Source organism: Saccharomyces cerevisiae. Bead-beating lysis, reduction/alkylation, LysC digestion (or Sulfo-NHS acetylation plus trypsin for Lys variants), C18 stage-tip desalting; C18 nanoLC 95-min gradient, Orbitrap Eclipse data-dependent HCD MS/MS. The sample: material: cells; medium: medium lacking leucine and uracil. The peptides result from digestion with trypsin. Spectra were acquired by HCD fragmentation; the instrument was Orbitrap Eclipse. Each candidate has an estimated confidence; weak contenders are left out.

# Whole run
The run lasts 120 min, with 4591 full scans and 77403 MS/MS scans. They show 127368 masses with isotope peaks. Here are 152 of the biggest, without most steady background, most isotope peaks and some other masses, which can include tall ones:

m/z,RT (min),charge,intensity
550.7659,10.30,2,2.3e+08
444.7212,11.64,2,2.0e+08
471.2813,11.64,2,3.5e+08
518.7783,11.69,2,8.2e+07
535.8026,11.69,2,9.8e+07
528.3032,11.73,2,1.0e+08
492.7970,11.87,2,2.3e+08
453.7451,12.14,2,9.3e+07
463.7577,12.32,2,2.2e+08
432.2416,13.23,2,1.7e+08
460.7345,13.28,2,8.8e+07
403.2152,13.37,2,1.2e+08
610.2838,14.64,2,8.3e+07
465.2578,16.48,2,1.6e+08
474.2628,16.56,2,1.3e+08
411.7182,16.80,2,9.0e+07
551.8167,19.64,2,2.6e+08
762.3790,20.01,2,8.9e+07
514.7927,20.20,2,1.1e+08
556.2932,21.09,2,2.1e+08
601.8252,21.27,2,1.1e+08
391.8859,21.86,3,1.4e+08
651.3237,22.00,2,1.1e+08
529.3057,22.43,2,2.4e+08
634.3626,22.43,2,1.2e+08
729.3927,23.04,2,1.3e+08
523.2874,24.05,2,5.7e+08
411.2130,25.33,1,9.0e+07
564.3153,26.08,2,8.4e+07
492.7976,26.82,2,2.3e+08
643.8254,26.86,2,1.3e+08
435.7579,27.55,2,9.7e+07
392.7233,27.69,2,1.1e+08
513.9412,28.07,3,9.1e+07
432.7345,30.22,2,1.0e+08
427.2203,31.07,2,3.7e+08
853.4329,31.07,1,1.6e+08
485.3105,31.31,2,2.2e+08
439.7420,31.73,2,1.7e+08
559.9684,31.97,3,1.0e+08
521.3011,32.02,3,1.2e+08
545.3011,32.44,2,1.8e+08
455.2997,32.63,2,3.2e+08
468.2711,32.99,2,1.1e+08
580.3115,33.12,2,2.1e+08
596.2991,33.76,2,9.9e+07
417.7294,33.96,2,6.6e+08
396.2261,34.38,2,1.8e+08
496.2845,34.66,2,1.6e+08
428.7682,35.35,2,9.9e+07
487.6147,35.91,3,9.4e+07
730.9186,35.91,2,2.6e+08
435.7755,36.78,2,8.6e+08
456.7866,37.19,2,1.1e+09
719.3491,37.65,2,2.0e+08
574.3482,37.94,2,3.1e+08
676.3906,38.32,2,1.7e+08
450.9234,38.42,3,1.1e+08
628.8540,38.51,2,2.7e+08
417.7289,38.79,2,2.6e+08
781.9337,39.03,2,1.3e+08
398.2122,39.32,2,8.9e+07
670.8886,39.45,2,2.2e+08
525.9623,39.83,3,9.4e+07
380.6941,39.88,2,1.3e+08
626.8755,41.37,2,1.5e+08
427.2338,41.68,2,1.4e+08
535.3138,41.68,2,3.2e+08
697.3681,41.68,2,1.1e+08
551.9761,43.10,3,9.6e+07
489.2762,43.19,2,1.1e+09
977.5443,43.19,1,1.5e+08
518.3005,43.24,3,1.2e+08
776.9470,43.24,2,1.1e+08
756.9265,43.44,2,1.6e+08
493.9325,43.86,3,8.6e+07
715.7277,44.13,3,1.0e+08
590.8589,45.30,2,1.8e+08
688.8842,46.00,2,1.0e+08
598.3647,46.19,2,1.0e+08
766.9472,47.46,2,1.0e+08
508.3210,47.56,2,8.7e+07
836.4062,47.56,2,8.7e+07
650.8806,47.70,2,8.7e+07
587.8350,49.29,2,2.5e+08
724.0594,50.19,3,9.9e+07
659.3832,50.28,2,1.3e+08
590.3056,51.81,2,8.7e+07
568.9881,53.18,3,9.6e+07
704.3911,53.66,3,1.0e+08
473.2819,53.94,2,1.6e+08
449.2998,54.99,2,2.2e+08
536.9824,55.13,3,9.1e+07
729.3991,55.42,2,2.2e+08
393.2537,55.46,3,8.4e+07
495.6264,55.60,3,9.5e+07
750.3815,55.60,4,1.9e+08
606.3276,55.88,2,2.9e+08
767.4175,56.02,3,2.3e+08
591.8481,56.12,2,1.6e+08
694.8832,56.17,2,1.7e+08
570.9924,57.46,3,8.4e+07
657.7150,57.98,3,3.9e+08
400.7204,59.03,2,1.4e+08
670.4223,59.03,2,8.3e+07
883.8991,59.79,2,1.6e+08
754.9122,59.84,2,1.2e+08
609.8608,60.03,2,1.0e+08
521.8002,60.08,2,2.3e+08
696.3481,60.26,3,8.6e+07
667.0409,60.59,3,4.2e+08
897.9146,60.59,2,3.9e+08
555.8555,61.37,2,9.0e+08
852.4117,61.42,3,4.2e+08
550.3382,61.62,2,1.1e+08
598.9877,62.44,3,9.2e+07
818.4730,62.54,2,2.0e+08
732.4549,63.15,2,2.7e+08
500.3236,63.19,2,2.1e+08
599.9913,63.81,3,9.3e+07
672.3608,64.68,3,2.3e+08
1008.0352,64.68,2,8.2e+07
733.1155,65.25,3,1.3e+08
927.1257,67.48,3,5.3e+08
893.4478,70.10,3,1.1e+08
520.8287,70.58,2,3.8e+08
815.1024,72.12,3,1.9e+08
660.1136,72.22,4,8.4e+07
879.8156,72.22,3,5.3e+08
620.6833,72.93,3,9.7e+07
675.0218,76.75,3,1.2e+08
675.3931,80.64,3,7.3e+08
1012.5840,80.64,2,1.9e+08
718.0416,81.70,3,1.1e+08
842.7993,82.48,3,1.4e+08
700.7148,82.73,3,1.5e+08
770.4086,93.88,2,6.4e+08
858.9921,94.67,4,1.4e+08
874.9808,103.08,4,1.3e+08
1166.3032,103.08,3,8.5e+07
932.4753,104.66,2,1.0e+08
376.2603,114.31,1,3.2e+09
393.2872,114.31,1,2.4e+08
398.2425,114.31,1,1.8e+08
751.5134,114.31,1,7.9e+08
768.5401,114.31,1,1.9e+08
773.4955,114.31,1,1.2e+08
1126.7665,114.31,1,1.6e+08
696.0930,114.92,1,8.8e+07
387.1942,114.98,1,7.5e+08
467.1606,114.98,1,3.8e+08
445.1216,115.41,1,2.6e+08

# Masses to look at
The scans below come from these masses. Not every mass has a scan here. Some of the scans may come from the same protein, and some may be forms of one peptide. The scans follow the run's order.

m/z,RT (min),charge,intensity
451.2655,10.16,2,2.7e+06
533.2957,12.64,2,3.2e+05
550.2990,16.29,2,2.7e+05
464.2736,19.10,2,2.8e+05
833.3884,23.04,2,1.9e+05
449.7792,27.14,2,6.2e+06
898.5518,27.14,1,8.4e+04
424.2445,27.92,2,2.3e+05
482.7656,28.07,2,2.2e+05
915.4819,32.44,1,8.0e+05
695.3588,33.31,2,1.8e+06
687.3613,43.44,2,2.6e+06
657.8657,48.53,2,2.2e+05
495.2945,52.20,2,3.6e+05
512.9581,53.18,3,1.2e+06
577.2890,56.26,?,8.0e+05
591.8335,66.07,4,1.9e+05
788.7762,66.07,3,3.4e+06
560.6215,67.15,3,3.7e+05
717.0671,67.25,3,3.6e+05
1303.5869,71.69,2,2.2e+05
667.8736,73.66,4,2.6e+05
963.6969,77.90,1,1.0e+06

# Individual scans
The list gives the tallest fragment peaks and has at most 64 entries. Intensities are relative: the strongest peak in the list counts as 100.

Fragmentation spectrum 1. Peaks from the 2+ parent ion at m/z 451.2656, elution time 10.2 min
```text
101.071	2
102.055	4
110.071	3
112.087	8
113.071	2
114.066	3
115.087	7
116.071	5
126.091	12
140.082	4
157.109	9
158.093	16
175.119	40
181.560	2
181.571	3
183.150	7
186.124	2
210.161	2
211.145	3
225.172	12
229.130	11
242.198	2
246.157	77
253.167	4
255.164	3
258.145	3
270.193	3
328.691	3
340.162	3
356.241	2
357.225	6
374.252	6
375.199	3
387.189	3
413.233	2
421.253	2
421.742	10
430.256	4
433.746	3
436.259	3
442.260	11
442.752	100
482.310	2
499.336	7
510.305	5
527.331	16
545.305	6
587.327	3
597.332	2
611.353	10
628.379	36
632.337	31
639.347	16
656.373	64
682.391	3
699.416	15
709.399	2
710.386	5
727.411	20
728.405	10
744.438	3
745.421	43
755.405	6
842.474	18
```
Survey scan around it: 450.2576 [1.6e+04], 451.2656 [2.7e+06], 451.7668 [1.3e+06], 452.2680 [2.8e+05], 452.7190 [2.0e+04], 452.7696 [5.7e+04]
Call: RLSK(+42.01)EAR (confident)
Assigned peaks:
```text
101.071	2 <?>
102.055	4 <imm. E>
110.071	3 <?>
112.087	8 <imm. R-NH3>
113.071	2 <?>
114.066	3 <?>
115.087	7 <?>
116.071	5 <?>
126.091	12 <imm. K(ac)-NH3>
140.082	4 <?>
157.109	9 <y1-H2O>
158.093	16 <y1-NH3>
175.119	40 <y1>
181.560	2 <?>
181.571	3 <?>
183.150	7 <?>
186.124	2 <?>
210.161	2 <?>
211.145	3 <?>
225.172	12 <?>
229.130	11 <y2-NH3>
242.198	2 <a2>
246.157	77 <y2>
253.167	4 <b2-NH3>
255.164	3 <b4-H2O++>
258.145	3 <int SK(+42.01)>
270.193	3 <b2>
328.691	3 <b5++>
340.162	3 <?>
356.241	2 <?>
357.225	6 <b3>
374.252	6 <?>
375.199	3 <y3>
387.189	3 <int SK(+42.01)E>
413.233	2 <?>
421.253	2 <?>
421.742	10 <?>
430.256	4 <?>
433.746	3 <?>
436.259	3 <?>
442.260	11 <precursor-H2O++>
442.752	100 <precursor-NH3++>
482.310	2 <?>
499.336	7 <a4>
510.305	5 <b4-NH3>
527.331	16 <b4>
545.305	6 <y4>
587.327	3 <?>
597.332	2 <?>
611.353	10 <?>
628.379	36 <a5>
632.337	31 <y5>
639.347	16 <b5-NH3>
656.373	64 <b5>
682.391	3 <?>
699.416	15 <a6>
709.399	2 <b6-H2O>
710.386	5 <b6-NH3>
727.411	20 <b6>
728.405	10 <?>
744.438	3 <?>
745.421	43 <y6>
755.405	6 <?>
842.474	18 <?>
```

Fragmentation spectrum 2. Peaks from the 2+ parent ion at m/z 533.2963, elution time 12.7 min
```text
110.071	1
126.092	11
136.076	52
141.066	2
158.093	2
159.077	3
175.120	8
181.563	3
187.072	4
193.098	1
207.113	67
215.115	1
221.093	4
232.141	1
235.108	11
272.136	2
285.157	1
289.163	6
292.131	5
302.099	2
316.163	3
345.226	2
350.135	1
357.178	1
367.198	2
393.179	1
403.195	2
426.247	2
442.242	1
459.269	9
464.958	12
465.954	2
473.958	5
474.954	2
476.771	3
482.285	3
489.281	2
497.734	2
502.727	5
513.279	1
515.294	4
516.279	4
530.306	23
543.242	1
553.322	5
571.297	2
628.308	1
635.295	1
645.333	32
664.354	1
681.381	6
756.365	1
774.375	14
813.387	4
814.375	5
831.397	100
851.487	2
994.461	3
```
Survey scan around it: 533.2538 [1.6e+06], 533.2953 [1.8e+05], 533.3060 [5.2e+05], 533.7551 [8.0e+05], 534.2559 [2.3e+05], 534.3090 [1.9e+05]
Call: AAEIQAHAVR (fairly confident)
Assigned peaks:
```text
110.071	1 <imm. H>
126.092	11 <?>
136.076	52 <?>
141.066	2 <?>
158.093	2 <y1-NH3>
159.077	3 <?>
175.120	8 <y1>
181.563	3 <?>
187.072	4 <?>
193.098	1 <?>
207.113	67 <?>
215.115	1 <?>
221.093	4 <?>
232.141	1 <?>
235.108	11 <?>
272.136	2 <?>
285.157	1 <?>
289.163	6 <?>
292.131	5 <?>
302.099	2 <?>
316.163	3 <?>
345.226	2 <y3>
350.135	1 <?>
357.178	1 <?>
367.198	2 <b4-H2O>
393.179	1 <?>
403.195	2 <?>
426.247	2 <?>
442.242	1 <?>
459.269	9 <?>
464.958	12 <?>
465.954	2 <?>
473.958	5 <?>
474.954	2 <?>
476.771	3 <?>
482.285	3 <y4>
489.281	2 <?>
497.734	2 <?>
502.727	5 <?>
513.279	1 <?>
515.294	4 <?>
516.279	4 <?>
530.306	23 <?>
543.242	1 <?>
553.322	5 <y5>
571.297	2 <?>
628.308	1 <?>
635.295	1 <?>
645.333	32 <?>
664.354	1 <y6-NH3>
681.381	6 <y6>
756.365	1 <?>
774.375	14 <?>
813.387	4 <?>
814.375	5 <?>
831.397	100 <?>
851.487	2 <?>
994.461	3 <?>
```

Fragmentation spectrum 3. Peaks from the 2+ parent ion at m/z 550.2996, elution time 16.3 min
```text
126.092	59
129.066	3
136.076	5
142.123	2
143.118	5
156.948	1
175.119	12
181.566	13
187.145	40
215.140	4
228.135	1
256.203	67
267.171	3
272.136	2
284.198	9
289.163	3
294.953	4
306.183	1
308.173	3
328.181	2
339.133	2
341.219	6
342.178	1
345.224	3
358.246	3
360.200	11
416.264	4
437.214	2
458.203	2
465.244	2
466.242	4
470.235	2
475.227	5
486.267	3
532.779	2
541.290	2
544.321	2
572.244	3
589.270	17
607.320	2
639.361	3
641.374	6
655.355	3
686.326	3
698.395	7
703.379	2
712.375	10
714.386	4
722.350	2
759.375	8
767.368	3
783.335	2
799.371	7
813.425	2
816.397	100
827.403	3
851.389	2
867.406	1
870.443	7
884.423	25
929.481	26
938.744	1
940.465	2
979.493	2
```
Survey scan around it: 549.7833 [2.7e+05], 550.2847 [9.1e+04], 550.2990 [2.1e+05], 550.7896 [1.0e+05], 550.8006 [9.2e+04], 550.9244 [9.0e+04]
Call: K(+42.01)LGK(+42.01)NDANR (fairly confident)
Assigned peaks:
```text
126.092	59 <imm. K(ac)-NH3>
129.066	3 <?>
136.076	5 <?>
142.123	2 <?>
143.118	5 <a1>
156.948	1 <?>
175.119	12 <y1>
181.566	13 <?>
187.145	40 <?>
215.140	4 <?>
228.135	1 <int GK(+42.01)>
256.203	67 <a2>
267.171	3 <b2-NH3>
272.136	2 <y2-NH3>
284.198	9 <b2>
289.163	3 <y2>
294.953	4 <?>
306.183	1 <?>
308.173	3 <?>
328.181	2 <?>
339.133	2 <?>
341.219	6 <b3>
342.178	1 <int GK(+42.01)N>
345.224	3 <?>
358.246	3 <?>
360.200	11 <y3>
416.264	4 <?>
437.214	2 <?>
458.203	2 <y4-NH3>
465.244	2 <y8++>
466.242	4 <?>
470.235	2 <?>
475.227	5 <y4>
486.267	3 <?>
532.779	2 <?>
541.290	2 <precursor-H2O++>
544.321	2 <?>
572.244	3 <y5-NH3>
589.270	17 <y5>
607.320	2 <?>
639.361	3 <?>
641.374	6 <?>
655.355	3 <?>
686.326	3 <?>
698.395	7 <?>
703.379	2 <?>
712.375	10 <?>
714.386	4 <?>
722.350	2 <?>
759.375	8 <y6>
767.368	3 <?>
783.335	2 <?>
799.371	7 <y7-NH3>
813.425	2 <?>
816.397	100 <y7>
827.403	3 <?>
851.389	2 <?>
867.406	1 <?>
870.443	7 <?>
884.423	25 <?>
929.481	26 <y8>
938.744	1 <?>
940.465	2 <?>
979.493	2 <?>
```

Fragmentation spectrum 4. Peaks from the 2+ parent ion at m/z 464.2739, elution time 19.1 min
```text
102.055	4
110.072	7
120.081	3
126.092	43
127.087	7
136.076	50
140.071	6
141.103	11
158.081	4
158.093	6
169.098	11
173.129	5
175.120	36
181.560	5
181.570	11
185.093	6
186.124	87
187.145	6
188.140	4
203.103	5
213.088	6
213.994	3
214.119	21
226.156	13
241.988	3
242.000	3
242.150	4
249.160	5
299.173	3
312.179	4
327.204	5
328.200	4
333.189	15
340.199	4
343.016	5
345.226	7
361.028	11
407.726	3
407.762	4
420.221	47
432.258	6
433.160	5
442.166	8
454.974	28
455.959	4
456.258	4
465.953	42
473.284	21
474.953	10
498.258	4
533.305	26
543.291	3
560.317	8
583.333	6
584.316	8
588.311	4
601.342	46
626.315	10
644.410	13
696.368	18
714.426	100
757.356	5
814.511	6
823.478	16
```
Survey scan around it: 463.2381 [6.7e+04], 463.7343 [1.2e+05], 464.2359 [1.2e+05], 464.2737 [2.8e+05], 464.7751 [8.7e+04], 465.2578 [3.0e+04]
Call: NVLQQK(+42.01)R (fairly confident)
Assigned peaks:
```text
102.055	4 <?>
110.072	7 <?>
120.081	3 <?>
126.092	43 <imm. K(ac)-NH3>
127.087	7 <?>
136.076	50 <?>
140.071	6 <?>
141.103	11 <?>
158.081	4 <?>
158.093	6 <y1-NH3>
169.098	11 <?>
173.129	5 <?>
175.120	36 <y1>
181.560	5 <?>
181.570	11 <?>
185.093	6 <?>
186.124	87 <a2>
187.145	6 <?>
188.140	4 <?>
203.103	5 <?>
213.088	6 <?>
213.994	3 <?>
214.119	21 <b2>
226.156	13 <?>
241.988	3 <?>
242.000	3 <?>
242.150	4 <?>
249.160	5 <?>
299.173	3 <?>
312.179	4 <?>
327.204	5 <b3>
328.200	4 <y2-NH3>
333.189	15 <?>
340.199	4 <?>
343.016	5 <?>
345.226	7 <y2>
361.028	11 <?>
407.726	3 <?>
407.762	4 <?>
420.221	47 <?>
432.258	6 <?>
433.160	5 <?>
442.166	8 <?>
454.974	28 <?>
455.959	4 <?>
456.258	4 <y3-NH3>
465.953	42 <?>
473.284	21 <y3>
474.953	10 <?>
498.258	4 <?>
533.305	26 <?>
543.291	3 <?>
560.317	8 <?>
583.333	6 <y4-H2O>
584.316	8 <y4-NH3>
588.311	4 <?>
601.342	46 <y4>
626.315	10 <?>
644.410	13 <?>
696.368	18 <?>
714.426	100 <y5>
757.356	5 <?>
814.511	6 <?>
823.478	16 <?>
```
Looks chimeric with: ETYLSGTR/2 at m/z 463.73, with 333.189 y3, 420.221 y4, 533.305 y5, 696.368 y6

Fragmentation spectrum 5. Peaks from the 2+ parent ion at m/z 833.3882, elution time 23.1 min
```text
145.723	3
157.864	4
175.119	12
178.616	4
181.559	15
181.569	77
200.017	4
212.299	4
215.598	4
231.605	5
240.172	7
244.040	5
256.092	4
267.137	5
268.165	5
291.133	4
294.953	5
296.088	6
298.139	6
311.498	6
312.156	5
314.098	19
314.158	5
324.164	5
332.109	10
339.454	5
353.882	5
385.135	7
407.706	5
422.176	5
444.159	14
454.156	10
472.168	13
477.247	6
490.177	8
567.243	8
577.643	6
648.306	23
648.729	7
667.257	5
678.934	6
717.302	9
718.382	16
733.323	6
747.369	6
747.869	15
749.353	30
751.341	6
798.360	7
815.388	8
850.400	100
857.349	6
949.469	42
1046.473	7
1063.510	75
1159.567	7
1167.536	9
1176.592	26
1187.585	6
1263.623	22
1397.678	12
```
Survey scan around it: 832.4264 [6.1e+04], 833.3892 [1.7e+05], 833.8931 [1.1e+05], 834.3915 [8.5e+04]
Call: ESDASLNVTTGNNTSR (confident)
Assigned peaks:
```text
145.723	3 <?>
157.864	4 <?>
175.119	12 <y1>
178.616	4 <?>
181.559	15 <?>
181.569	77 <?>
200.017	4 <?>
212.299	4 <?>
215.598	4 <?>
231.605	5 <?>
240.172	7 <?>
244.040	5 <?>
256.092	4 <?>
267.137	5 <?>
268.165	5 <?>
291.133	4 <?>
294.953	5 <?>
296.088	6 <?>
298.139	6 <?>
311.498	6 <?>
312.156	5 <?>
314.098	19 <b3-H2O>
314.158	5 <?>
324.164	5 <?>
332.109	10 <b3>
339.454	5 <?>
353.882	5 <?>
385.135	7 <b4-H2O>
407.706	5 <?>
422.176	5 <?>
444.159	14 <?>
454.156	10 <?>
472.168	13 <b5-H2O>
477.247	6 <y4>
490.177	8 <b5>
567.243	8 <?>
577.643	6 <?>
648.306	23 <y6>
648.729	7 <?>
667.257	5 <?>
678.934	6 <?>
717.302	9 <b7>
718.382	16 <?>
733.323	6 <?>
747.369	6 <?>
747.869	15 <?>
749.353	30 <y7>
751.341	6 <?>
798.360	7 <b8-H2O>
815.388	8 <?>
850.400	100 <y8>
857.349	6 <?>
949.469	42 <y9>
1046.473	7 <y10-NH3>
1063.510	75 <y10>
1159.567	7 <y11-NH3>
1167.536	9 <?>
1176.592	26 <y11>
1187.585	6 <?>
1263.623	22 <y12>
1397.678	12 <?>
```

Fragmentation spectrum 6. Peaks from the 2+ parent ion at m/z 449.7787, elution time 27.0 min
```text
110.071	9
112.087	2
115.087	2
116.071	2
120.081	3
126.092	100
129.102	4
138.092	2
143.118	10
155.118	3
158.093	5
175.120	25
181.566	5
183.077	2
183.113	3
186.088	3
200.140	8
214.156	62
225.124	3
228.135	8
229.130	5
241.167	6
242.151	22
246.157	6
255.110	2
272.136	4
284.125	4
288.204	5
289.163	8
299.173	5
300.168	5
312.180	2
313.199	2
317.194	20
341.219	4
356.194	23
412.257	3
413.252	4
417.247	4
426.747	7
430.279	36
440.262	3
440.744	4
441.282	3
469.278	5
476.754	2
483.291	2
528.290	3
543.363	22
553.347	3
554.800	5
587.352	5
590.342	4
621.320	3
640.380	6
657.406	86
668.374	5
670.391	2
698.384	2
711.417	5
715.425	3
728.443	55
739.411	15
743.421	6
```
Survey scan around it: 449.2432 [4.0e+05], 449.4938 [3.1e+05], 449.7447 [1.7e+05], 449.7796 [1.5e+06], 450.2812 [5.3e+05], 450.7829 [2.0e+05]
Call: K(+42.01)ANIIAAR (confident)
Assigned peaks:
```text
110.071	9 <?>
112.087	2 <imm. R-NH3>
115.087	2 <?>
116.071	2 <?>
120.081	3 <?>
126.092	100 <imm. K(ac)-NH3>
129.102	4 <?>
138.092	2 <?>
143.118	10 <a1>
155.118	3 <?>
158.093	5 <y1-NH3>
175.120	25 <y1>
181.566	5 <?>
183.077	2 <?>
183.113	3 <?>
186.088	3 <int AN>
200.140	8 <int NI-CO>
214.156	62 <a2>
225.124	3 <b2-NH3>
228.135	8 <int NI>
229.130	5 <y2-NH3>
241.167	6 <?>
242.151	22 <b2>
246.157	6 <y2>
255.110	2 <?>
272.136	4 <?>
284.125	4 <?>
288.204	5 <?>
289.163	8 <?>
299.173	5 <int ANI>
300.168	5 <y3-NH3>
312.180	2 <?>
313.199	2 <?>
317.194	20 <y3>
341.219	4 <int NII>
356.194	23 <b3>
412.257	3 <int ANII>
413.252	4 <y4-NH3>
417.247	4 <?>
426.747	7 <?>
430.279	36 <y4>
440.262	3 <?>
440.744	4 <?>
441.282	3 <a4>
469.278	5 <b4>
476.754	2 <?>
483.291	2 <?>
528.290	3 <?>
543.363	22 <y5>
553.347	3 <?>
554.800	5 <?>
587.352	5 <?>
590.342	4 <?>
621.320	3 <?>
640.380	6 <y6-NH3>
657.406	86 <y6>
668.374	5 <?>
670.391	2 <?>
698.384	2 <?>
711.417	5 <y7-NH3>
715.425	3 <?>
728.443	55 <y7>
739.411	15 <?>
743.421	6 <?>
```

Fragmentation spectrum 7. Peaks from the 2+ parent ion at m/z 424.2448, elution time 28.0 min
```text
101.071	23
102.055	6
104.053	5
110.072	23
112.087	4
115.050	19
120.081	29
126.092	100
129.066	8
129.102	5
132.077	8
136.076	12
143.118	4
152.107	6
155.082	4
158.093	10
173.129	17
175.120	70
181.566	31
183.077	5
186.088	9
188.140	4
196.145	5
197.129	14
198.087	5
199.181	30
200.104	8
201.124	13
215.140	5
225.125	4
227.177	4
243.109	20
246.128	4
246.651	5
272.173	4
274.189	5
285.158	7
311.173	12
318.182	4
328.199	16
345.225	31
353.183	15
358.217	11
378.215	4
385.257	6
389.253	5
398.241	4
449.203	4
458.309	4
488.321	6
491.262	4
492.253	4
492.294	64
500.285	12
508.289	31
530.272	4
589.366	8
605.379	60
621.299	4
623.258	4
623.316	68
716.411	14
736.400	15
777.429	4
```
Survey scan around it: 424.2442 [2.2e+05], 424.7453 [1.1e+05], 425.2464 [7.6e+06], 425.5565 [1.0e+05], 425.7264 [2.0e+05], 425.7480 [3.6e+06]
Call: GGQLFK(+42.01)R (confident)
Assigned peaks:
```text
101.071	23 <imm. Q>
102.055	6 <?>
104.053	5 <?>
110.072	23 <?>
112.087	4 <imm. R-NH3>
115.050	19 <b2>
120.081	29 <imm. F>
126.092	100 <imm. K(ac)-NH3>
129.066	8 <?>
129.102	5 <?>
132.077	8 <?>
136.076	12 <?>
143.118	4 <imm. K(ac)>
152.107	6 <?>
155.082	4 <?>
158.093	10 <y1-NH3>
173.129	17 <?>
175.120	70 <y1>
181.566	31 <?>
183.077	5 <?>
186.088	9 <?>
188.140	4 <?>
196.145	5 <?>
197.129	14 <?>
198.087	5 <?>
199.181	30 <?>
200.104	8 <?>
201.124	13 <?>
215.140	5 <?>
225.125	4 <?>
227.177	4 <?>
243.109	20 <b3>
246.128	4 <?>
246.651	5 <?>
272.173	4 <?>
274.189	5 <?>
285.158	7 <?>
311.173	12 <?>
318.182	4 <?>
328.199	16 <y2-NH3>
345.225	31 <y2>
353.183	15 <?>
358.217	11 <?>
378.215	4 <?>
385.257	6 <?>
389.253	5 <?>
398.241	4 <?>
449.203	4 <?>
458.309	4 <?>
488.321	6 <?>
491.262	4 <?>
492.253	4 <?>
492.294	64 <y3>
500.285	12 <?>
508.289	31 <?>
530.272	4 <?>
589.366	8 <?>
605.379	60 <y4>
621.299	4 <?>
623.258	4 <?>
623.316	68 <?>
716.411	14 <y5-NH3>
736.400	15 <?>
777.429	4 <?>
```

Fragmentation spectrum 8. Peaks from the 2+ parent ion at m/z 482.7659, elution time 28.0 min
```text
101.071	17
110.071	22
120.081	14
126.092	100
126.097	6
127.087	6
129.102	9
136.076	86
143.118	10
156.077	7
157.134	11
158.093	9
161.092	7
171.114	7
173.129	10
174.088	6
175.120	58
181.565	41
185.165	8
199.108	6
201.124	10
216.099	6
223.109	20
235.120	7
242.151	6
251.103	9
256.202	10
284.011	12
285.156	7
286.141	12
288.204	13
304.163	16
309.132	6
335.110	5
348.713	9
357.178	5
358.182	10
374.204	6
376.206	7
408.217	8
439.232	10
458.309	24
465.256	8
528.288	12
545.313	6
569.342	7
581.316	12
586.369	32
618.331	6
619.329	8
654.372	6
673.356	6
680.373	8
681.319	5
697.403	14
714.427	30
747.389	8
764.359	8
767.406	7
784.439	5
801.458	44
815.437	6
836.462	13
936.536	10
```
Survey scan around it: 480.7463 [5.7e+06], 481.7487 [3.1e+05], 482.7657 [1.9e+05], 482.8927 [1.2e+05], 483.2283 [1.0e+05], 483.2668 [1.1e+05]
Call: YSQQGLLR (confident)
Assigned peaks:
```text
101.071	17 <imm. Q>
110.071	22 <?>
120.081	14 <?>
126.092	100 <?>
126.097	6 <?>
127.087	6 <?>
129.102	9 <?>
136.076	86 <imm. Y>
143.118	10 <?>
156.077	7 <?>
157.134	11 <?>
158.093	9 <y1-NH3>
161.092	7 <?>
171.114	7 <?>
173.129	10 <?>
174.088	6 <?>
175.120	58 <y1>
181.565	41 <?>
185.165	8 <?>
199.108	6 <?>
201.124	10 <?>
216.099	6 <?>
223.109	20 <a2>
235.120	7 <?>
242.151	6 <?>
251.103	9 <b2>
256.202	10 <?>
284.011	12 <?>
285.156	7 <?>
286.141	12 <?>
288.204	13 <y2>
304.163	16 <?>
309.132	6 <?>
335.110	5 <?>
348.713	9 <?>
357.178	5 <?>
358.182	10 <?>
374.204	6 <?>
376.206	7 <?>
408.217	8 <?>
439.232	10 <?>
458.309	24 <y4>
465.256	8 <?>
528.288	12 <?>
545.313	6 <?>
569.342	7 <y5-NH3>
581.316	12 <?>
586.369	32 <y5>
618.331	6 <?>
619.329	8 <?>
654.372	6 <?>
673.356	6 <?>
680.373	8 <?>
681.319	5 <?>
697.403	14 <y6-NH3>
714.427	30 <y6>
747.389	8 <?>
764.359	8 <?>
767.406	7 <?>
784.439	5 <y7-NH3>
801.458	44 <y7>
815.437	6 <?>
836.462	13 <?>
936.536	10 <?>
```

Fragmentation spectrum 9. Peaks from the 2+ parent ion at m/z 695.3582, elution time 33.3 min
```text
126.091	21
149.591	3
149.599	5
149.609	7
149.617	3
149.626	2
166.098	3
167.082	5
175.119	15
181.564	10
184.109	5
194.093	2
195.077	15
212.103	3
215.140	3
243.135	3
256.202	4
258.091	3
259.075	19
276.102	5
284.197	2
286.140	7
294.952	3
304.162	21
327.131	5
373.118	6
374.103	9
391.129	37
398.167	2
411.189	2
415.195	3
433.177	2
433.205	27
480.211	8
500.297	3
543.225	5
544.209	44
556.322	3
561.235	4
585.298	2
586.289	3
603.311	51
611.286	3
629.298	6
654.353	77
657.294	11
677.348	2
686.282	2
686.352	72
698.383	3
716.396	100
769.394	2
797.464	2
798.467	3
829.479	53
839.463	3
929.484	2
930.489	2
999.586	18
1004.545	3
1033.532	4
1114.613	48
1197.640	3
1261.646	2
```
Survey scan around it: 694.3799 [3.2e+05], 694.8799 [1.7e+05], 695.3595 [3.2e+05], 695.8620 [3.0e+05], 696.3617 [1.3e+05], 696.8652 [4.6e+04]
Call: QM(+15.99)DK(+42.01)ILK(+42.01)EER (fairly confident)
Assigned peaks:
```text
126.091	21 <imm. K(ac)-NH3>
149.591	3 <?>
149.599	5 <?>
149.609	7 <?>
149.617	3 <?>
149.626	2 <?>
166.098	3 <?>
167.082	5 <?>
175.119	15 <y1>
181.564	10 <?>
184.109	5 <?>
194.093	2 <?>
195.077	15 <?>
212.103	3 <b2-CH4SO>
215.140	3 <?>
243.135	3 <?>
256.202	4 <int K(+42.01)I-CO>
258.091	3 <b2-H2O>
259.075	19 <b2-NH3>
276.102	5 <b2>
284.197	2 <int K(+42.01)I>
286.140	7 <int DK(+42.01)>
294.952	3 <?>
304.162	21 <y2>
327.131	5 <b3-CH4SO>
373.118	6 <b3-H2O>
374.103	9 <b3-NH3>
391.129	37 <b3>
398.167	2 <?>
411.189	2 <?>
415.195	3 <y3-H2O>
433.177	2 <int M(+15.99)DK(+42.01)>
433.205	27 <y3>
480.211	8 <?>
500.297	3 <y7++>
543.225	5 <b4-H2O>
544.209	44 <b4-NH3>
556.322	3 <?>
561.235	4 <b4>
585.298	2 <y4-H2O>
586.289	3 <y4-NH3>
603.311	51 <y4>
611.286	3 <?>
629.298	6 <?>
654.353	77 <?>
657.294	11 <b5-NH3>
677.348	2 <?>
686.282	2 <?>
686.352	72 <precursor-H2O++>
698.383	3 <y5-H2O>
716.396	100 <y5>
769.394	2 <b6-H2O>
797.464	2 <?>
798.467	3 <?>
829.479	53 <y6>
839.463	3 <?>
929.484	2 <?>
930.489	2 <?>
999.586	18 <y7>
1004.545	3 <?>
1033.532	4 <?>
1114.613	48 <y8>
1197.640	3 <?>
1261.646	2 <y9>
```

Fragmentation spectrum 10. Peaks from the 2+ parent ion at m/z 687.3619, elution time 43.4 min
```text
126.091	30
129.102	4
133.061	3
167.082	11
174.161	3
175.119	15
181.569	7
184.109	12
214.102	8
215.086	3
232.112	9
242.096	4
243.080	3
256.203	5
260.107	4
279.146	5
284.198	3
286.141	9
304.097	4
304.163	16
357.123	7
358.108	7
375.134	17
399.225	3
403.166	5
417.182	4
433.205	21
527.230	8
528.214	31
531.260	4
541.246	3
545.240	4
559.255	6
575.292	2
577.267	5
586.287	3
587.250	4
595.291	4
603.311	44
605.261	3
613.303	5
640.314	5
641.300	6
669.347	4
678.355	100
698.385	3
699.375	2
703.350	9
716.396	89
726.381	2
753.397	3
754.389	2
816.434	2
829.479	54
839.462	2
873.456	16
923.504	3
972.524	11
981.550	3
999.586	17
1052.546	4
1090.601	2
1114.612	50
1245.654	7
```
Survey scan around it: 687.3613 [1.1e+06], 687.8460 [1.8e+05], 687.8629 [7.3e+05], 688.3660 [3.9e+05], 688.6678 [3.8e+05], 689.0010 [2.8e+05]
Compared with scan 9, the neutral mass is about 15.99 Da lighter. The peaks in common include scan 9's y1, y2, y3, y4, y5, y6, y7 and y8. Shifted by that mass: scan 9's b2 to 260.107, b3 to 375.134, b4 to 545.240, y9 to 1245.654.
Call: QMDK(+42.01)ILK(+42.01)EER (fairly confident)
Assigned peaks:
```text
126.091	30 <imm. K(ac)-NH3>
129.102	4 <?>
133.061	3 <?>
167.082	11 <?>
174.161	3 <?>
175.119	15 <y1>
181.569	7 <?>
184.109	12 <?>
214.102	8 <?>
215.086	3 <?>
232.112	9 <a2>
242.096	4 <b2-H2O>
243.080	3 <b2-NH3>
256.203	5 <int K(+42.01)I-CO>
260.107	4 <b2>
279.146	5 <?>
284.198	3 <int K(+42.01)I>
286.141	9 <int DK(+42.01)>
304.097	4 <?>
304.163	16 <y2>
357.123	7 <b3-H2O>
358.108	7 <b3-NH3>
375.134	17 <b3>
399.225	3 <int DK(+42.01)I>
403.166	5 <?>
417.182	4 <int MDK(+42.01)>
433.205	21 <y3>
527.230	8 <b4-H2O>
528.214	31 <b4-NH3>
531.260	4 <?>
541.246	3 <?>
545.240	4 <b4>
559.255	6 <?>
575.292	2 <?>
577.267	5 <?>
586.287	3 <y4-NH3>
587.250	4 <?>
595.291	4 <?>
603.311	44 <y4>
605.261	3 <?>
613.303	5 <?>
640.314	5 <b5-H2O>
641.300	6 <b5-NH3>
669.347	4 <?>
678.355	100 <precursor-H2O++>
698.385	3 <y5-H2O>
699.375	2 <y5-NH3>
703.350	9 <?>
716.396	89 <y5>
726.381	2 <?>
753.397	3 <b6-H2O>
754.389	2 <b6-NH3>
816.434	2 <?>
829.479	54 <y6>
839.462	2 <?>
873.456	16 <?>
923.504	3 <b7-H2O>
972.524	11 <?>
981.550	3 <?>
999.586	17 <y7>
1052.546	4 <b8-H2O>
1090.601	2 <?>
1114.612	50 <y8>
1245.654	7 <y9>
```

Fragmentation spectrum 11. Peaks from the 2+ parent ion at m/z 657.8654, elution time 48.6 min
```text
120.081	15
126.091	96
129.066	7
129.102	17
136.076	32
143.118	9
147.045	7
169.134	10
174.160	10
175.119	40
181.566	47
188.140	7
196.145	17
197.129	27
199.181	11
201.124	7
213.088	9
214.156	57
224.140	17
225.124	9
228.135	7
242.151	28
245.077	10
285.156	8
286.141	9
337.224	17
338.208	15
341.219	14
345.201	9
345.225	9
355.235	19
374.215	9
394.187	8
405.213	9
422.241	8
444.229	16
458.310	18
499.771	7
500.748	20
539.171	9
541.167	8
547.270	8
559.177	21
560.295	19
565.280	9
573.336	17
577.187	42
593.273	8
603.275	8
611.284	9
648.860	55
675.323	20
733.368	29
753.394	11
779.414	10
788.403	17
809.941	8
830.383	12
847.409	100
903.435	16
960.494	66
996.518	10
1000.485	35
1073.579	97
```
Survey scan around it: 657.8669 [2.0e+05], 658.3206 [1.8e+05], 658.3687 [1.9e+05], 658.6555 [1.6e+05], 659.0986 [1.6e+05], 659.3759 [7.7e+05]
Call: QILLNC(+57.02)DIK(+42.01)R (confident)
Assigned peaks:
```text
120.081	15 <?>
126.091	96 <imm. K(ac)-NH3>
129.066	7 <?>
129.102	17 <?>
136.076	32 <?>
143.118	9 <imm. K(ac)>
147.045	7 <?>
169.134	10 <?>
174.160	10 <?>
175.119	40 <y1>
181.566	47 <?>
188.140	7 <?>
196.145	17 <?>
197.129	27 <?>
199.181	11 <?>
201.124	7 <?>
213.088	9 <?>
214.156	57 <a2>
224.140	17 <b2-H2O>
225.124	9 <b2-NH3>
228.135	7 <int LN>
242.151	28 <b2>
245.077	10 <?>
285.156	8 <?>
286.141	9 <?>
337.224	17 <b3-H2O>
338.208	15 <b3-NH3>
341.219	14 <int LLN>
345.201	9 <?>
345.225	9 <y2>
355.235	19 <b3>
374.215	9 <?>
394.187	8 <?>
405.213	9 <?>
422.241	8 <?>
444.229	16 <?>
458.310	18 <y3>
499.771	7 <?>
500.748	20 <?>
539.171	9 <?>
541.167	8 <?>
547.270	8 <?>
559.177	21 <?>
560.295	19 <?>
565.280	9 <?>
573.336	17 <y4>
577.187	42 <?>
593.273	8 <?>
603.275	8 <?>
611.284	9 <?>
648.860	55 <precursor-H2O++>
675.323	20 <?>
733.368	29 <y5>
753.394	11 <?>
779.414	10 <?>
788.403	17 <?>
809.941	8 <?>
830.383	12 <y6-NH3>
847.409	100 <y6>
903.435	16 <?>
960.494	66 <y7>
996.518	10 <?>
1000.485	35 <?>
1073.579	97 <y8>
```
Looks chimeric with: EDAPDLDWGAAR/2 at m/z 658.30, with 245.077 b2, 374.215 y4, 560.295 y5, 675.323 y6, 788.403 y7, 903.435 y8, 1000.485 y9

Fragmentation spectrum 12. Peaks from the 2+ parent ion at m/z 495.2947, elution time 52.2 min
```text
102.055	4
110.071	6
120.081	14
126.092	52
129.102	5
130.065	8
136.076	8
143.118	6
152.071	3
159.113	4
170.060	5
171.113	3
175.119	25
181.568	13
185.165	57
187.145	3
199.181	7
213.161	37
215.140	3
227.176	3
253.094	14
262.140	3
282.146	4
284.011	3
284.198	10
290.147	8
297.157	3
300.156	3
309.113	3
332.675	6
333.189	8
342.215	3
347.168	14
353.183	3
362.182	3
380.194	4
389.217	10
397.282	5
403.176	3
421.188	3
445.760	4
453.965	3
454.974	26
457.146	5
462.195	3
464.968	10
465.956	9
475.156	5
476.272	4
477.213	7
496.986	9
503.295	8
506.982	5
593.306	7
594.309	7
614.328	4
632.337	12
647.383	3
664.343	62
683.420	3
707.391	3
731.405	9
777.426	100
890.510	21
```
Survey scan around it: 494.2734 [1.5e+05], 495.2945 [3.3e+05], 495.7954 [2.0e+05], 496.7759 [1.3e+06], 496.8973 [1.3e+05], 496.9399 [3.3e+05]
Call: VLLK(+42.01)FGDR (fairly confident)
Assigned peaks:
```text
102.055	4 <?>
110.071	6 <?>
120.081	14 <imm. F>
126.092	52 <imm. K(ac)-NH3>
129.102	5 <?>
130.065	8 <?>
136.076	8 <?>
143.118	6 <imm. K(ac)>
152.071	3 <?>
159.113	4 <?>
170.060	5 <?>
171.113	3 <?>
175.119	25 <y1>
181.568	13 <?>
185.165	57 <a2>
187.145	3 <?>
199.181	7 <int LL-CO>
213.161	37 <b2>
215.140	3 <?>
227.176	3 <int LL>
253.094	14 <?>
262.140	3 <?>
282.146	4 <?>
284.011	3 <?>
284.198	10 <int LK(+42.01)>
290.147	8 <y2>
297.157	3 <?>
300.156	3 <?>
309.113	3 <?>
332.675	6 <y5++>
333.189	8 <?>
342.215	3 <b6-NH3++>
347.168	14 <y3>
353.183	3 <?>
362.182	3 <?>
380.194	4 <?>
389.217	10 <y6++>
397.282	5 <int LLK(+42.01)>
403.176	3 <?>
421.188	3 <?>
445.760	4 <y7++>
453.965	3 <?>
454.974	26 <?>
457.146	5 <?>
462.195	3 <?>
464.968	10 <?>
465.956	9 <?>
475.156	5 <?>
476.272	4 <?>
477.213	7 <y4-NH3>
496.986	9 <?>
503.295	8 <?>
506.982	5 <?>
593.306	7 <?>
594.309	7 <?>
614.328	4 <?>
632.337	12 <?>
647.383	3 <?>
664.343	62 <y5>
683.420	3 <b6-NH3>
707.391	3 <?>
731.405	9 <?>
777.426	100 <y6>
890.510	21 <y7>
```

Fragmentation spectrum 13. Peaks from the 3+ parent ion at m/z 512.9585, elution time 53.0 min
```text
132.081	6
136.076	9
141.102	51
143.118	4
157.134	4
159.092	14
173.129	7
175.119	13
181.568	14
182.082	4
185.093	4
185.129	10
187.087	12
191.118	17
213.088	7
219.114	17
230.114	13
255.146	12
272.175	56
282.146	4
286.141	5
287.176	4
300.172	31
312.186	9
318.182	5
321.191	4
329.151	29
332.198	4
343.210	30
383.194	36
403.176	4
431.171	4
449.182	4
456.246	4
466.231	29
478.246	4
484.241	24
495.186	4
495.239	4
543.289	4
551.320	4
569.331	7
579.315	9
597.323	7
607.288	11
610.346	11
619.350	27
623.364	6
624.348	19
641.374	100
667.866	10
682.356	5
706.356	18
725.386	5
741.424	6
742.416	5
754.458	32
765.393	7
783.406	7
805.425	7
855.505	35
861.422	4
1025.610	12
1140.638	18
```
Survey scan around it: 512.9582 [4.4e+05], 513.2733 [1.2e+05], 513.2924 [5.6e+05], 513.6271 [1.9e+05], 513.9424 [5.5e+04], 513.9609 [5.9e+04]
Call: unknown

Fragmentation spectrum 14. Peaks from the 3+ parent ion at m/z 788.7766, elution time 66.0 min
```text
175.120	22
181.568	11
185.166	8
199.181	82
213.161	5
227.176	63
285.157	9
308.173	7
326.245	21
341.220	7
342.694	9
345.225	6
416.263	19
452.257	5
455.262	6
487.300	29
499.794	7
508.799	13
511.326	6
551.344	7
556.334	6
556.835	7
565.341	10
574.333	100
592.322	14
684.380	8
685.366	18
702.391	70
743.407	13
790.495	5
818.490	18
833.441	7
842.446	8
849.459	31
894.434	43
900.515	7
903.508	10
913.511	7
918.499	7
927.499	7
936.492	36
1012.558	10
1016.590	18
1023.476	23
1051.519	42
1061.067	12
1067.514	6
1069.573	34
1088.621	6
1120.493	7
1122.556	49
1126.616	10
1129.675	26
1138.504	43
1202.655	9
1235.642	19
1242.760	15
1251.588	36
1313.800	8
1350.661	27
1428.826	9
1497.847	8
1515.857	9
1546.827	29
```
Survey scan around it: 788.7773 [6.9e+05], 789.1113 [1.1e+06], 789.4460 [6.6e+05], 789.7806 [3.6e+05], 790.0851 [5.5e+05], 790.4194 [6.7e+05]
Call: LLNK(+42.01)GIHPTIIADSFQSAAK(+42.01)R (fairly confident)
Assigned peaks:
```text
175.120	22 <y1>
181.568	11 <?>
185.166	8 <?>
199.181	82 <a2>
213.161	5 <?>
227.176	63 <b2>
285.157	9 <int NK(+42.01)>
308.173	7 <int GIH>
326.245	21 <?>
341.220	7 <b3>
342.694	9 <y6-H2O++>
345.225	6 <y2>
416.263	19 <y3>
452.257	5 <?>
455.262	6 <int LNK(+42.01)G>
487.300	29 <y4>
499.794	7 <b9-H2O++>
508.799	13 <b9++>
511.326	6 <b4>
551.344	7 <?>
556.334	6 <b10-H2O++>
556.835	7 <b10-H2O++ isotope>
565.341	10 <b10++>
574.333	100 <y5>
592.322	14 <?>
684.380	8 <y6-H2O>
685.366	18 <y6-NH3>
702.391	70 <y6>
743.407	13 <?>
790.495	5 <a7>
818.490	18 <b7>
833.441	7 <y15-H2O++>
842.446	8 <y15++>
849.459	31 <y7>
894.434	43 <?>
900.515	7 <?>
903.508	10 <?>
913.511	7 <?>
918.499	7 <y17-H2O++>
927.499	7 <y17++>
936.492	36 <y8>
1012.558	10 <y18++>
1016.590	18 <b9>
1023.476	23 <?>
1051.519	42 <y9>
1061.067	12 <y19-NH3++>
1067.514	6 <?>
1069.573	34 <y19++>
1088.621	6 <?>
1120.493	7 <?>
1122.556	49 <y10>
1126.616	10 <?>
1129.675	26 <b10>
1138.504	43 <?>
1202.655	9 <?>
1235.642	19 <y11>
1242.760	15 <b11>
1251.588	36 <?>
1313.800	8 <b12>
1350.661	27 <?>
1428.826	9 <b13>
1497.847	8 <b14-H2O>
1515.857	9 <b14>
1546.827	29 <y14>
```

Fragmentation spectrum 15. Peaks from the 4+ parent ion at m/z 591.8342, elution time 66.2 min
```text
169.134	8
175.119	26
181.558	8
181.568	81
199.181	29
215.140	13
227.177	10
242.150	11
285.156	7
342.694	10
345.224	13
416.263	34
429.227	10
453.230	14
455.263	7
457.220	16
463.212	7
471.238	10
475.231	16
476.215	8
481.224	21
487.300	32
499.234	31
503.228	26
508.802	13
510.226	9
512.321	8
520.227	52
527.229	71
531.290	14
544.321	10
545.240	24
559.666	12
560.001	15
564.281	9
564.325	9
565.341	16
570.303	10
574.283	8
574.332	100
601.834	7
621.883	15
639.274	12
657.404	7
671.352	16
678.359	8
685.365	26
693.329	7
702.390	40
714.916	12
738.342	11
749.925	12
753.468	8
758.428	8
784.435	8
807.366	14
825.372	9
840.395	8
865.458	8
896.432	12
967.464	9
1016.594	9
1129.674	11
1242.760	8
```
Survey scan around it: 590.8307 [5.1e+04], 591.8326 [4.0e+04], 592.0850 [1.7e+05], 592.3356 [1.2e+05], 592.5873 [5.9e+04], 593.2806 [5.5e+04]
Call: LLNK(+42.01)GIHPTIIADSFQSAAK(+42.01)R (tentative)
Assigned peaks:
```text
169.134	8 <?>
175.119	26 <y1>
181.558	8 <?>
181.568	81 <?>
199.181	29 <a2>
215.140	13 <?>
227.177	10 <b2>
242.150	11 <?>
285.156	7 <?>
342.694	10 <y6-H2O++>
345.224	13 <y2>
416.263	34 <y3>
429.227	10 <?>
453.230	14 <?>
455.263	7 <int LNK(+42.01)G>
457.220	16 <?>
463.212	7 <?>
471.238	10 <?>
475.231	16 <?>
476.215	8 <?>
481.224	21 <?>
487.300	32 <y4>
499.234	31 <?>
503.228	26 <?>
508.802	13 <b9++>
510.226	9 <?>
512.321	8 <?>
520.227	52 <?>
527.229	71 <?>
531.290	14 <?>
544.321	10 <?>
545.240	24 <?>
559.666	12 <?>
560.001	15 <?>
564.281	9 <?>
564.325	9 <?>
565.341	16 <b10++>
570.303	10 <?>
574.283	8 <?>
574.332	100 <y5>
601.834	7 <?>
621.883	15 <b11++>
639.274	12 <?>
657.404	7 <b12++>
671.352	16 <?>
678.359	8 <?>
685.365	26 <y6-NH3>
693.329	7 <?>
702.390	40 <y6>
714.916	12 <b13++>
738.342	11 <?>
749.925	12 <b14-NH3++>
753.468	8 <?>
758.428	8 <b14++>
784.435	8 <?>
807.366	14 <?>
825.372	9 <?>
840.395	8 <?>
865.458	8 <?>
896.432	12 <?>
967.464	9 <?>
1016.594	9 <b9>
1129.674	11 <b10>
1242.760	8 <b11>
```

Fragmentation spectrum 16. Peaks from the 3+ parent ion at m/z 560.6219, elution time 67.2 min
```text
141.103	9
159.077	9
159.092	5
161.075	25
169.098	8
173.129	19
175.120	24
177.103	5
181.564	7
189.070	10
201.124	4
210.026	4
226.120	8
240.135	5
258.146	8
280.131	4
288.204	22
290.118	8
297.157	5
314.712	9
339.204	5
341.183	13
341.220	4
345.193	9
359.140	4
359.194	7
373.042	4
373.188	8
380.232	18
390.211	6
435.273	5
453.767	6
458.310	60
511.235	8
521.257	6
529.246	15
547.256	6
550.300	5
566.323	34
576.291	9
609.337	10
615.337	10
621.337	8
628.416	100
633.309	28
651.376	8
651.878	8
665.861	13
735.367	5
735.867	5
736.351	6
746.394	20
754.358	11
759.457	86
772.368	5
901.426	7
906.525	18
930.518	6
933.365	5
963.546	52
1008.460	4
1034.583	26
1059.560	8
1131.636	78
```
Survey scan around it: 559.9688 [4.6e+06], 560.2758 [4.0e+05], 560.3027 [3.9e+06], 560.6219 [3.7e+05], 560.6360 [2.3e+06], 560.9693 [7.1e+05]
Call: DAYTK(+42.01)EALHSFLSR (fairly confident)
Assigned peaks:
```text
141.103	9 <?>
159.077	9 <a2>
159.092	5 <?>
161.075	25 <?>
169.098	8 <?>
173.129	19 <?>
175.120	24 <y1>
177.103	5 <?>
181.564	7 <?>
189.070	10 <?>
201.124	4 <?>
210.026	4 <?>
226.120	8 <?>
240.135	5 <?>
258.146	8 <?>
280.131	4 <?>
288.204	22 <?>
290.118	8 <?>
297.157	5 <?>
314.712	9 <?>
339.204	5 <?>
341.183	13 <?>
341.220	4 <?>
345.193	9 <?>
359.140	4 <?>
359.194	7 <?>
373.042	4 <?>
373.188	8 <?>
380.232	18 <?>
390.211	6 <?>
435.273	5 <?>
453.767	6 <?>
458.310	60 <?>
511.235	8 <?>
521.257	6 <?>
529.246	15 <?>
547.256	6 <?>
550.300	5 <?>
566.323	34 <?>
576.291	9 <?>
609.337	10 <y5>
615.337	10 <y10++>
621.337	8 <?>
628.416	100 <?>
633.309	28 <?>
651.376	8 <?>
651.878	8 <?>
665.861	13 <y11++>
735.367	5 <?>
735.867	5 <?>
736.351	6 <?>
746.394	20 <y6>
754.358	11 <?>
759.457	86 <?>
772.368	5 <?>
901.426	7 <?>
906.525	18 <?>
930.518	6 <y8>
933.365	5 <?>
963.546	52 <?>
1008.460	4 <?>
1034.583	26 <?>
1059.560	8 <y9>
1131.636	78 <?>
```

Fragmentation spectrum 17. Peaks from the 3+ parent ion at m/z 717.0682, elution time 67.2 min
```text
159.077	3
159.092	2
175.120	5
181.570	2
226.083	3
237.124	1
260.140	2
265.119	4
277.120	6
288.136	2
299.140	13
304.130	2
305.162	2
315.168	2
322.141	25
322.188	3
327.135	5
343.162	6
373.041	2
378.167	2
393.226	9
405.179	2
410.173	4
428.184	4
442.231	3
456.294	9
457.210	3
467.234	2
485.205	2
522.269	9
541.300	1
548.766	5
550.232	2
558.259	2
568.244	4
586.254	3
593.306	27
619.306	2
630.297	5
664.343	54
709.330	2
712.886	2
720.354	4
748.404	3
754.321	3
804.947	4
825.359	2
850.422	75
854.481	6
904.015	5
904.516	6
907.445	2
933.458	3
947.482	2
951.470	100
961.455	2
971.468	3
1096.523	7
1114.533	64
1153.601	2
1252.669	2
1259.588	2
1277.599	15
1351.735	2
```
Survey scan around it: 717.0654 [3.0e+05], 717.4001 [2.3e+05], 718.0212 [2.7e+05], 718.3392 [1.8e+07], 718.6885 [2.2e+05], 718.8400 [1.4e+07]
Call: no reliable match

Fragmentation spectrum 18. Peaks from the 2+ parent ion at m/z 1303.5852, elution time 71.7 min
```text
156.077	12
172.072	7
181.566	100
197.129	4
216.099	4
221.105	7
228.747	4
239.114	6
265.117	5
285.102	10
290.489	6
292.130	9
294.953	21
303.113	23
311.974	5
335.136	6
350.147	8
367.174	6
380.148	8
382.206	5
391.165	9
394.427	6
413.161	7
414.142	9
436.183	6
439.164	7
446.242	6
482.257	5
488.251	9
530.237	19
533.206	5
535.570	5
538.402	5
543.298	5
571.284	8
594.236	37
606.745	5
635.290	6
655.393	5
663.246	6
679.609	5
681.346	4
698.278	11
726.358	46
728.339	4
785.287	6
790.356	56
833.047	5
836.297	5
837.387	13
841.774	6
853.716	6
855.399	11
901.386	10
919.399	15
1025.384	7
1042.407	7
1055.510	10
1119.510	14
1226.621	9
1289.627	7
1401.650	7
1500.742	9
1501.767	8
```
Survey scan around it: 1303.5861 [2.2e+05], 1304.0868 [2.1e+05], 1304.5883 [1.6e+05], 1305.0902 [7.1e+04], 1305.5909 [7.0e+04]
Call: unidentified

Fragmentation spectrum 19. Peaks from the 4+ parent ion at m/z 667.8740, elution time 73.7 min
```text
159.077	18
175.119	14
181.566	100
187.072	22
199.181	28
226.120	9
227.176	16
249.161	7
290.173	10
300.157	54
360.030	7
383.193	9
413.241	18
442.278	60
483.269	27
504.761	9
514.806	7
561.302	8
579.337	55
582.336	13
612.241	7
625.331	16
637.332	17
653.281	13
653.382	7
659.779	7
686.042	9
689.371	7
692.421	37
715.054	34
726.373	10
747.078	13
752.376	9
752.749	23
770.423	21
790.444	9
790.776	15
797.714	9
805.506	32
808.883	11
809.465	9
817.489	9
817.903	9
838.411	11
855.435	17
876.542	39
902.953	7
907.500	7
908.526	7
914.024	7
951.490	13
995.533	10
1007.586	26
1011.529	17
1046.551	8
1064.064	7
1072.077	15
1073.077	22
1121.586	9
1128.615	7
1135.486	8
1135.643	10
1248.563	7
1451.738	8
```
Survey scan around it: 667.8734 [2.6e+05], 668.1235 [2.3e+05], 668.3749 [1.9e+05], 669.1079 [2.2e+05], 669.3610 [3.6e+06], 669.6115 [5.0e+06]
Call: GEIIISNDGHTILK(+42.01)QMAILHPVAR (confident)
Assigned peaks:
```text
159.077	18 <a2>
175.119	14 <y1>
181.566	100 <?>
187.072	22 <b2>
199.181	28 <int II-CO>
226.120	9 <?>
227.176	16 <int II>
249.161	7 <?>
290.173	10 <y5++>
300.157	54 <b3>
360.030	7 <?>
383.193	9 <?>
413.241	18 <b4>
442.278	60 <y4>
483.269	27 <?>
504.761	9 <?>
514.806	7 <?>
561.302	8 <?>
579.337	55 <y5>
582.336	13 <?>
612.241	7 <?>
625.331	16 <?>
637.332	17 <?>
653.281	13 <?>
653.382	7 <y11++>
659.779	7 <?>
686.042	9 <y18+++>
689.371	7 <?>
692.421	37 <y6>
715.054	34 <y19+++>
726.373	10 <?>
747.078	13 <?>
752.376	9 <?>
752.749	23 <y20+++>
770.423	21 <?>
790.444	9 <y21+++>
790.776	15 <y21+++ isotope>
797.714	9 <?>
805.506	32 <y7>
808.883	11 <?>
809.465	9 <?>
817.489	9 <?>
817.903	9 <?>
838.411	11 <?>
855.435	17 <?>
876.542	39 <y8>
902.953	7 <?>
907.500	7 <?>
908.526	7 <?>
914.024	7 <y16++>
951.490	13 <?>
995.533	10 <?>
1007.586	26 <y9>
1011.529	17 <?>
1046.551	8 <?>
1064.064	7 <?>
1072.077	15 <y19++>
1073.077	22 <?>
1121.586	9 <?>
1128.615	7 <y20++>
1135.486	8 <?>
1135.643	10 <y10>
1248.563	7 <?>
1451.738	8 <?>
```

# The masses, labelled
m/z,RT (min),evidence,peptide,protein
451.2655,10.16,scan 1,RLSK(+42.01)EAR,CCT4
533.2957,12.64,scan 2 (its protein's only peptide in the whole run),AAEIQAHAVR,DFP1 (rests on one peptide)
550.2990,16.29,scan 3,K(+42.01)LGK(+42.01)NDANR,ALK1
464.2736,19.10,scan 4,NVLQQK(+42.01)R,ALK1
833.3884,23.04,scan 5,ESDASLNVTTGNNTSR,ALK1
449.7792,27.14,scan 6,K(+42.01)ANIIAAR,CCT4
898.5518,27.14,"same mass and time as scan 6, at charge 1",K(+42.01)ANIIAAR,CCT4
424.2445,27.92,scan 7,GGQLFK(+42.01)R,ALK1
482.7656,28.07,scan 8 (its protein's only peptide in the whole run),YSQQGLLR,SFL1 (rests on one peptide)
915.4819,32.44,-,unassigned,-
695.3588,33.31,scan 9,QM(+15.99)DK(+42.01)ILK(+42.01)EER,CCT4
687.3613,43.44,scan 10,QMDK(+42.01)ILK(+42.01)EER,CCT4
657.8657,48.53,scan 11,QILLNC(+57.02)DIK(+42.01)R,ALK1
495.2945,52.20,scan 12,VLLK(+42.01)FGDR,ALK1
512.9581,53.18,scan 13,unassigned,-
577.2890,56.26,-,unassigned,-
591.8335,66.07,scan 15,LLNK(+42.01)GIHPTIIADSFQSAAK(+42.01)R (only a guess),"CCT4, if the peptide is right"
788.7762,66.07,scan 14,LLNK(+42.01)GIHPTIIADSFQSAAK(+42.01)R,CCT4
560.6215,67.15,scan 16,DAYTK(+42.01)EALHSFLSR,PLB2
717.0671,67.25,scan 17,unassigned,-
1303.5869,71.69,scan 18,unassigned,-
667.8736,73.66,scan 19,GEIIISNDGHTILK(+42.01)QMAILHPVAR,CCT4
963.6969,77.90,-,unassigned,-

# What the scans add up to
- Scans 1, 6, 9, 10, 14 and 19: 5 peptides of T-complex protein 1 subunit delta (CCT4, P39078). These scans cover residues 22-29, 53-76, 110-130, 259-268 and 424-430 of its 528 residues. Scan 15 may belong here too.
- Scans 3, 4, 5, 7, 11 and 12: 6 peptides of Serine/threonine-protein kinase Haspin homolog ALK1 (ALK1, P43633). These scans cover residues 75-90, 137-143, 464-473, 701-717 and 737-743 of its 760 residues.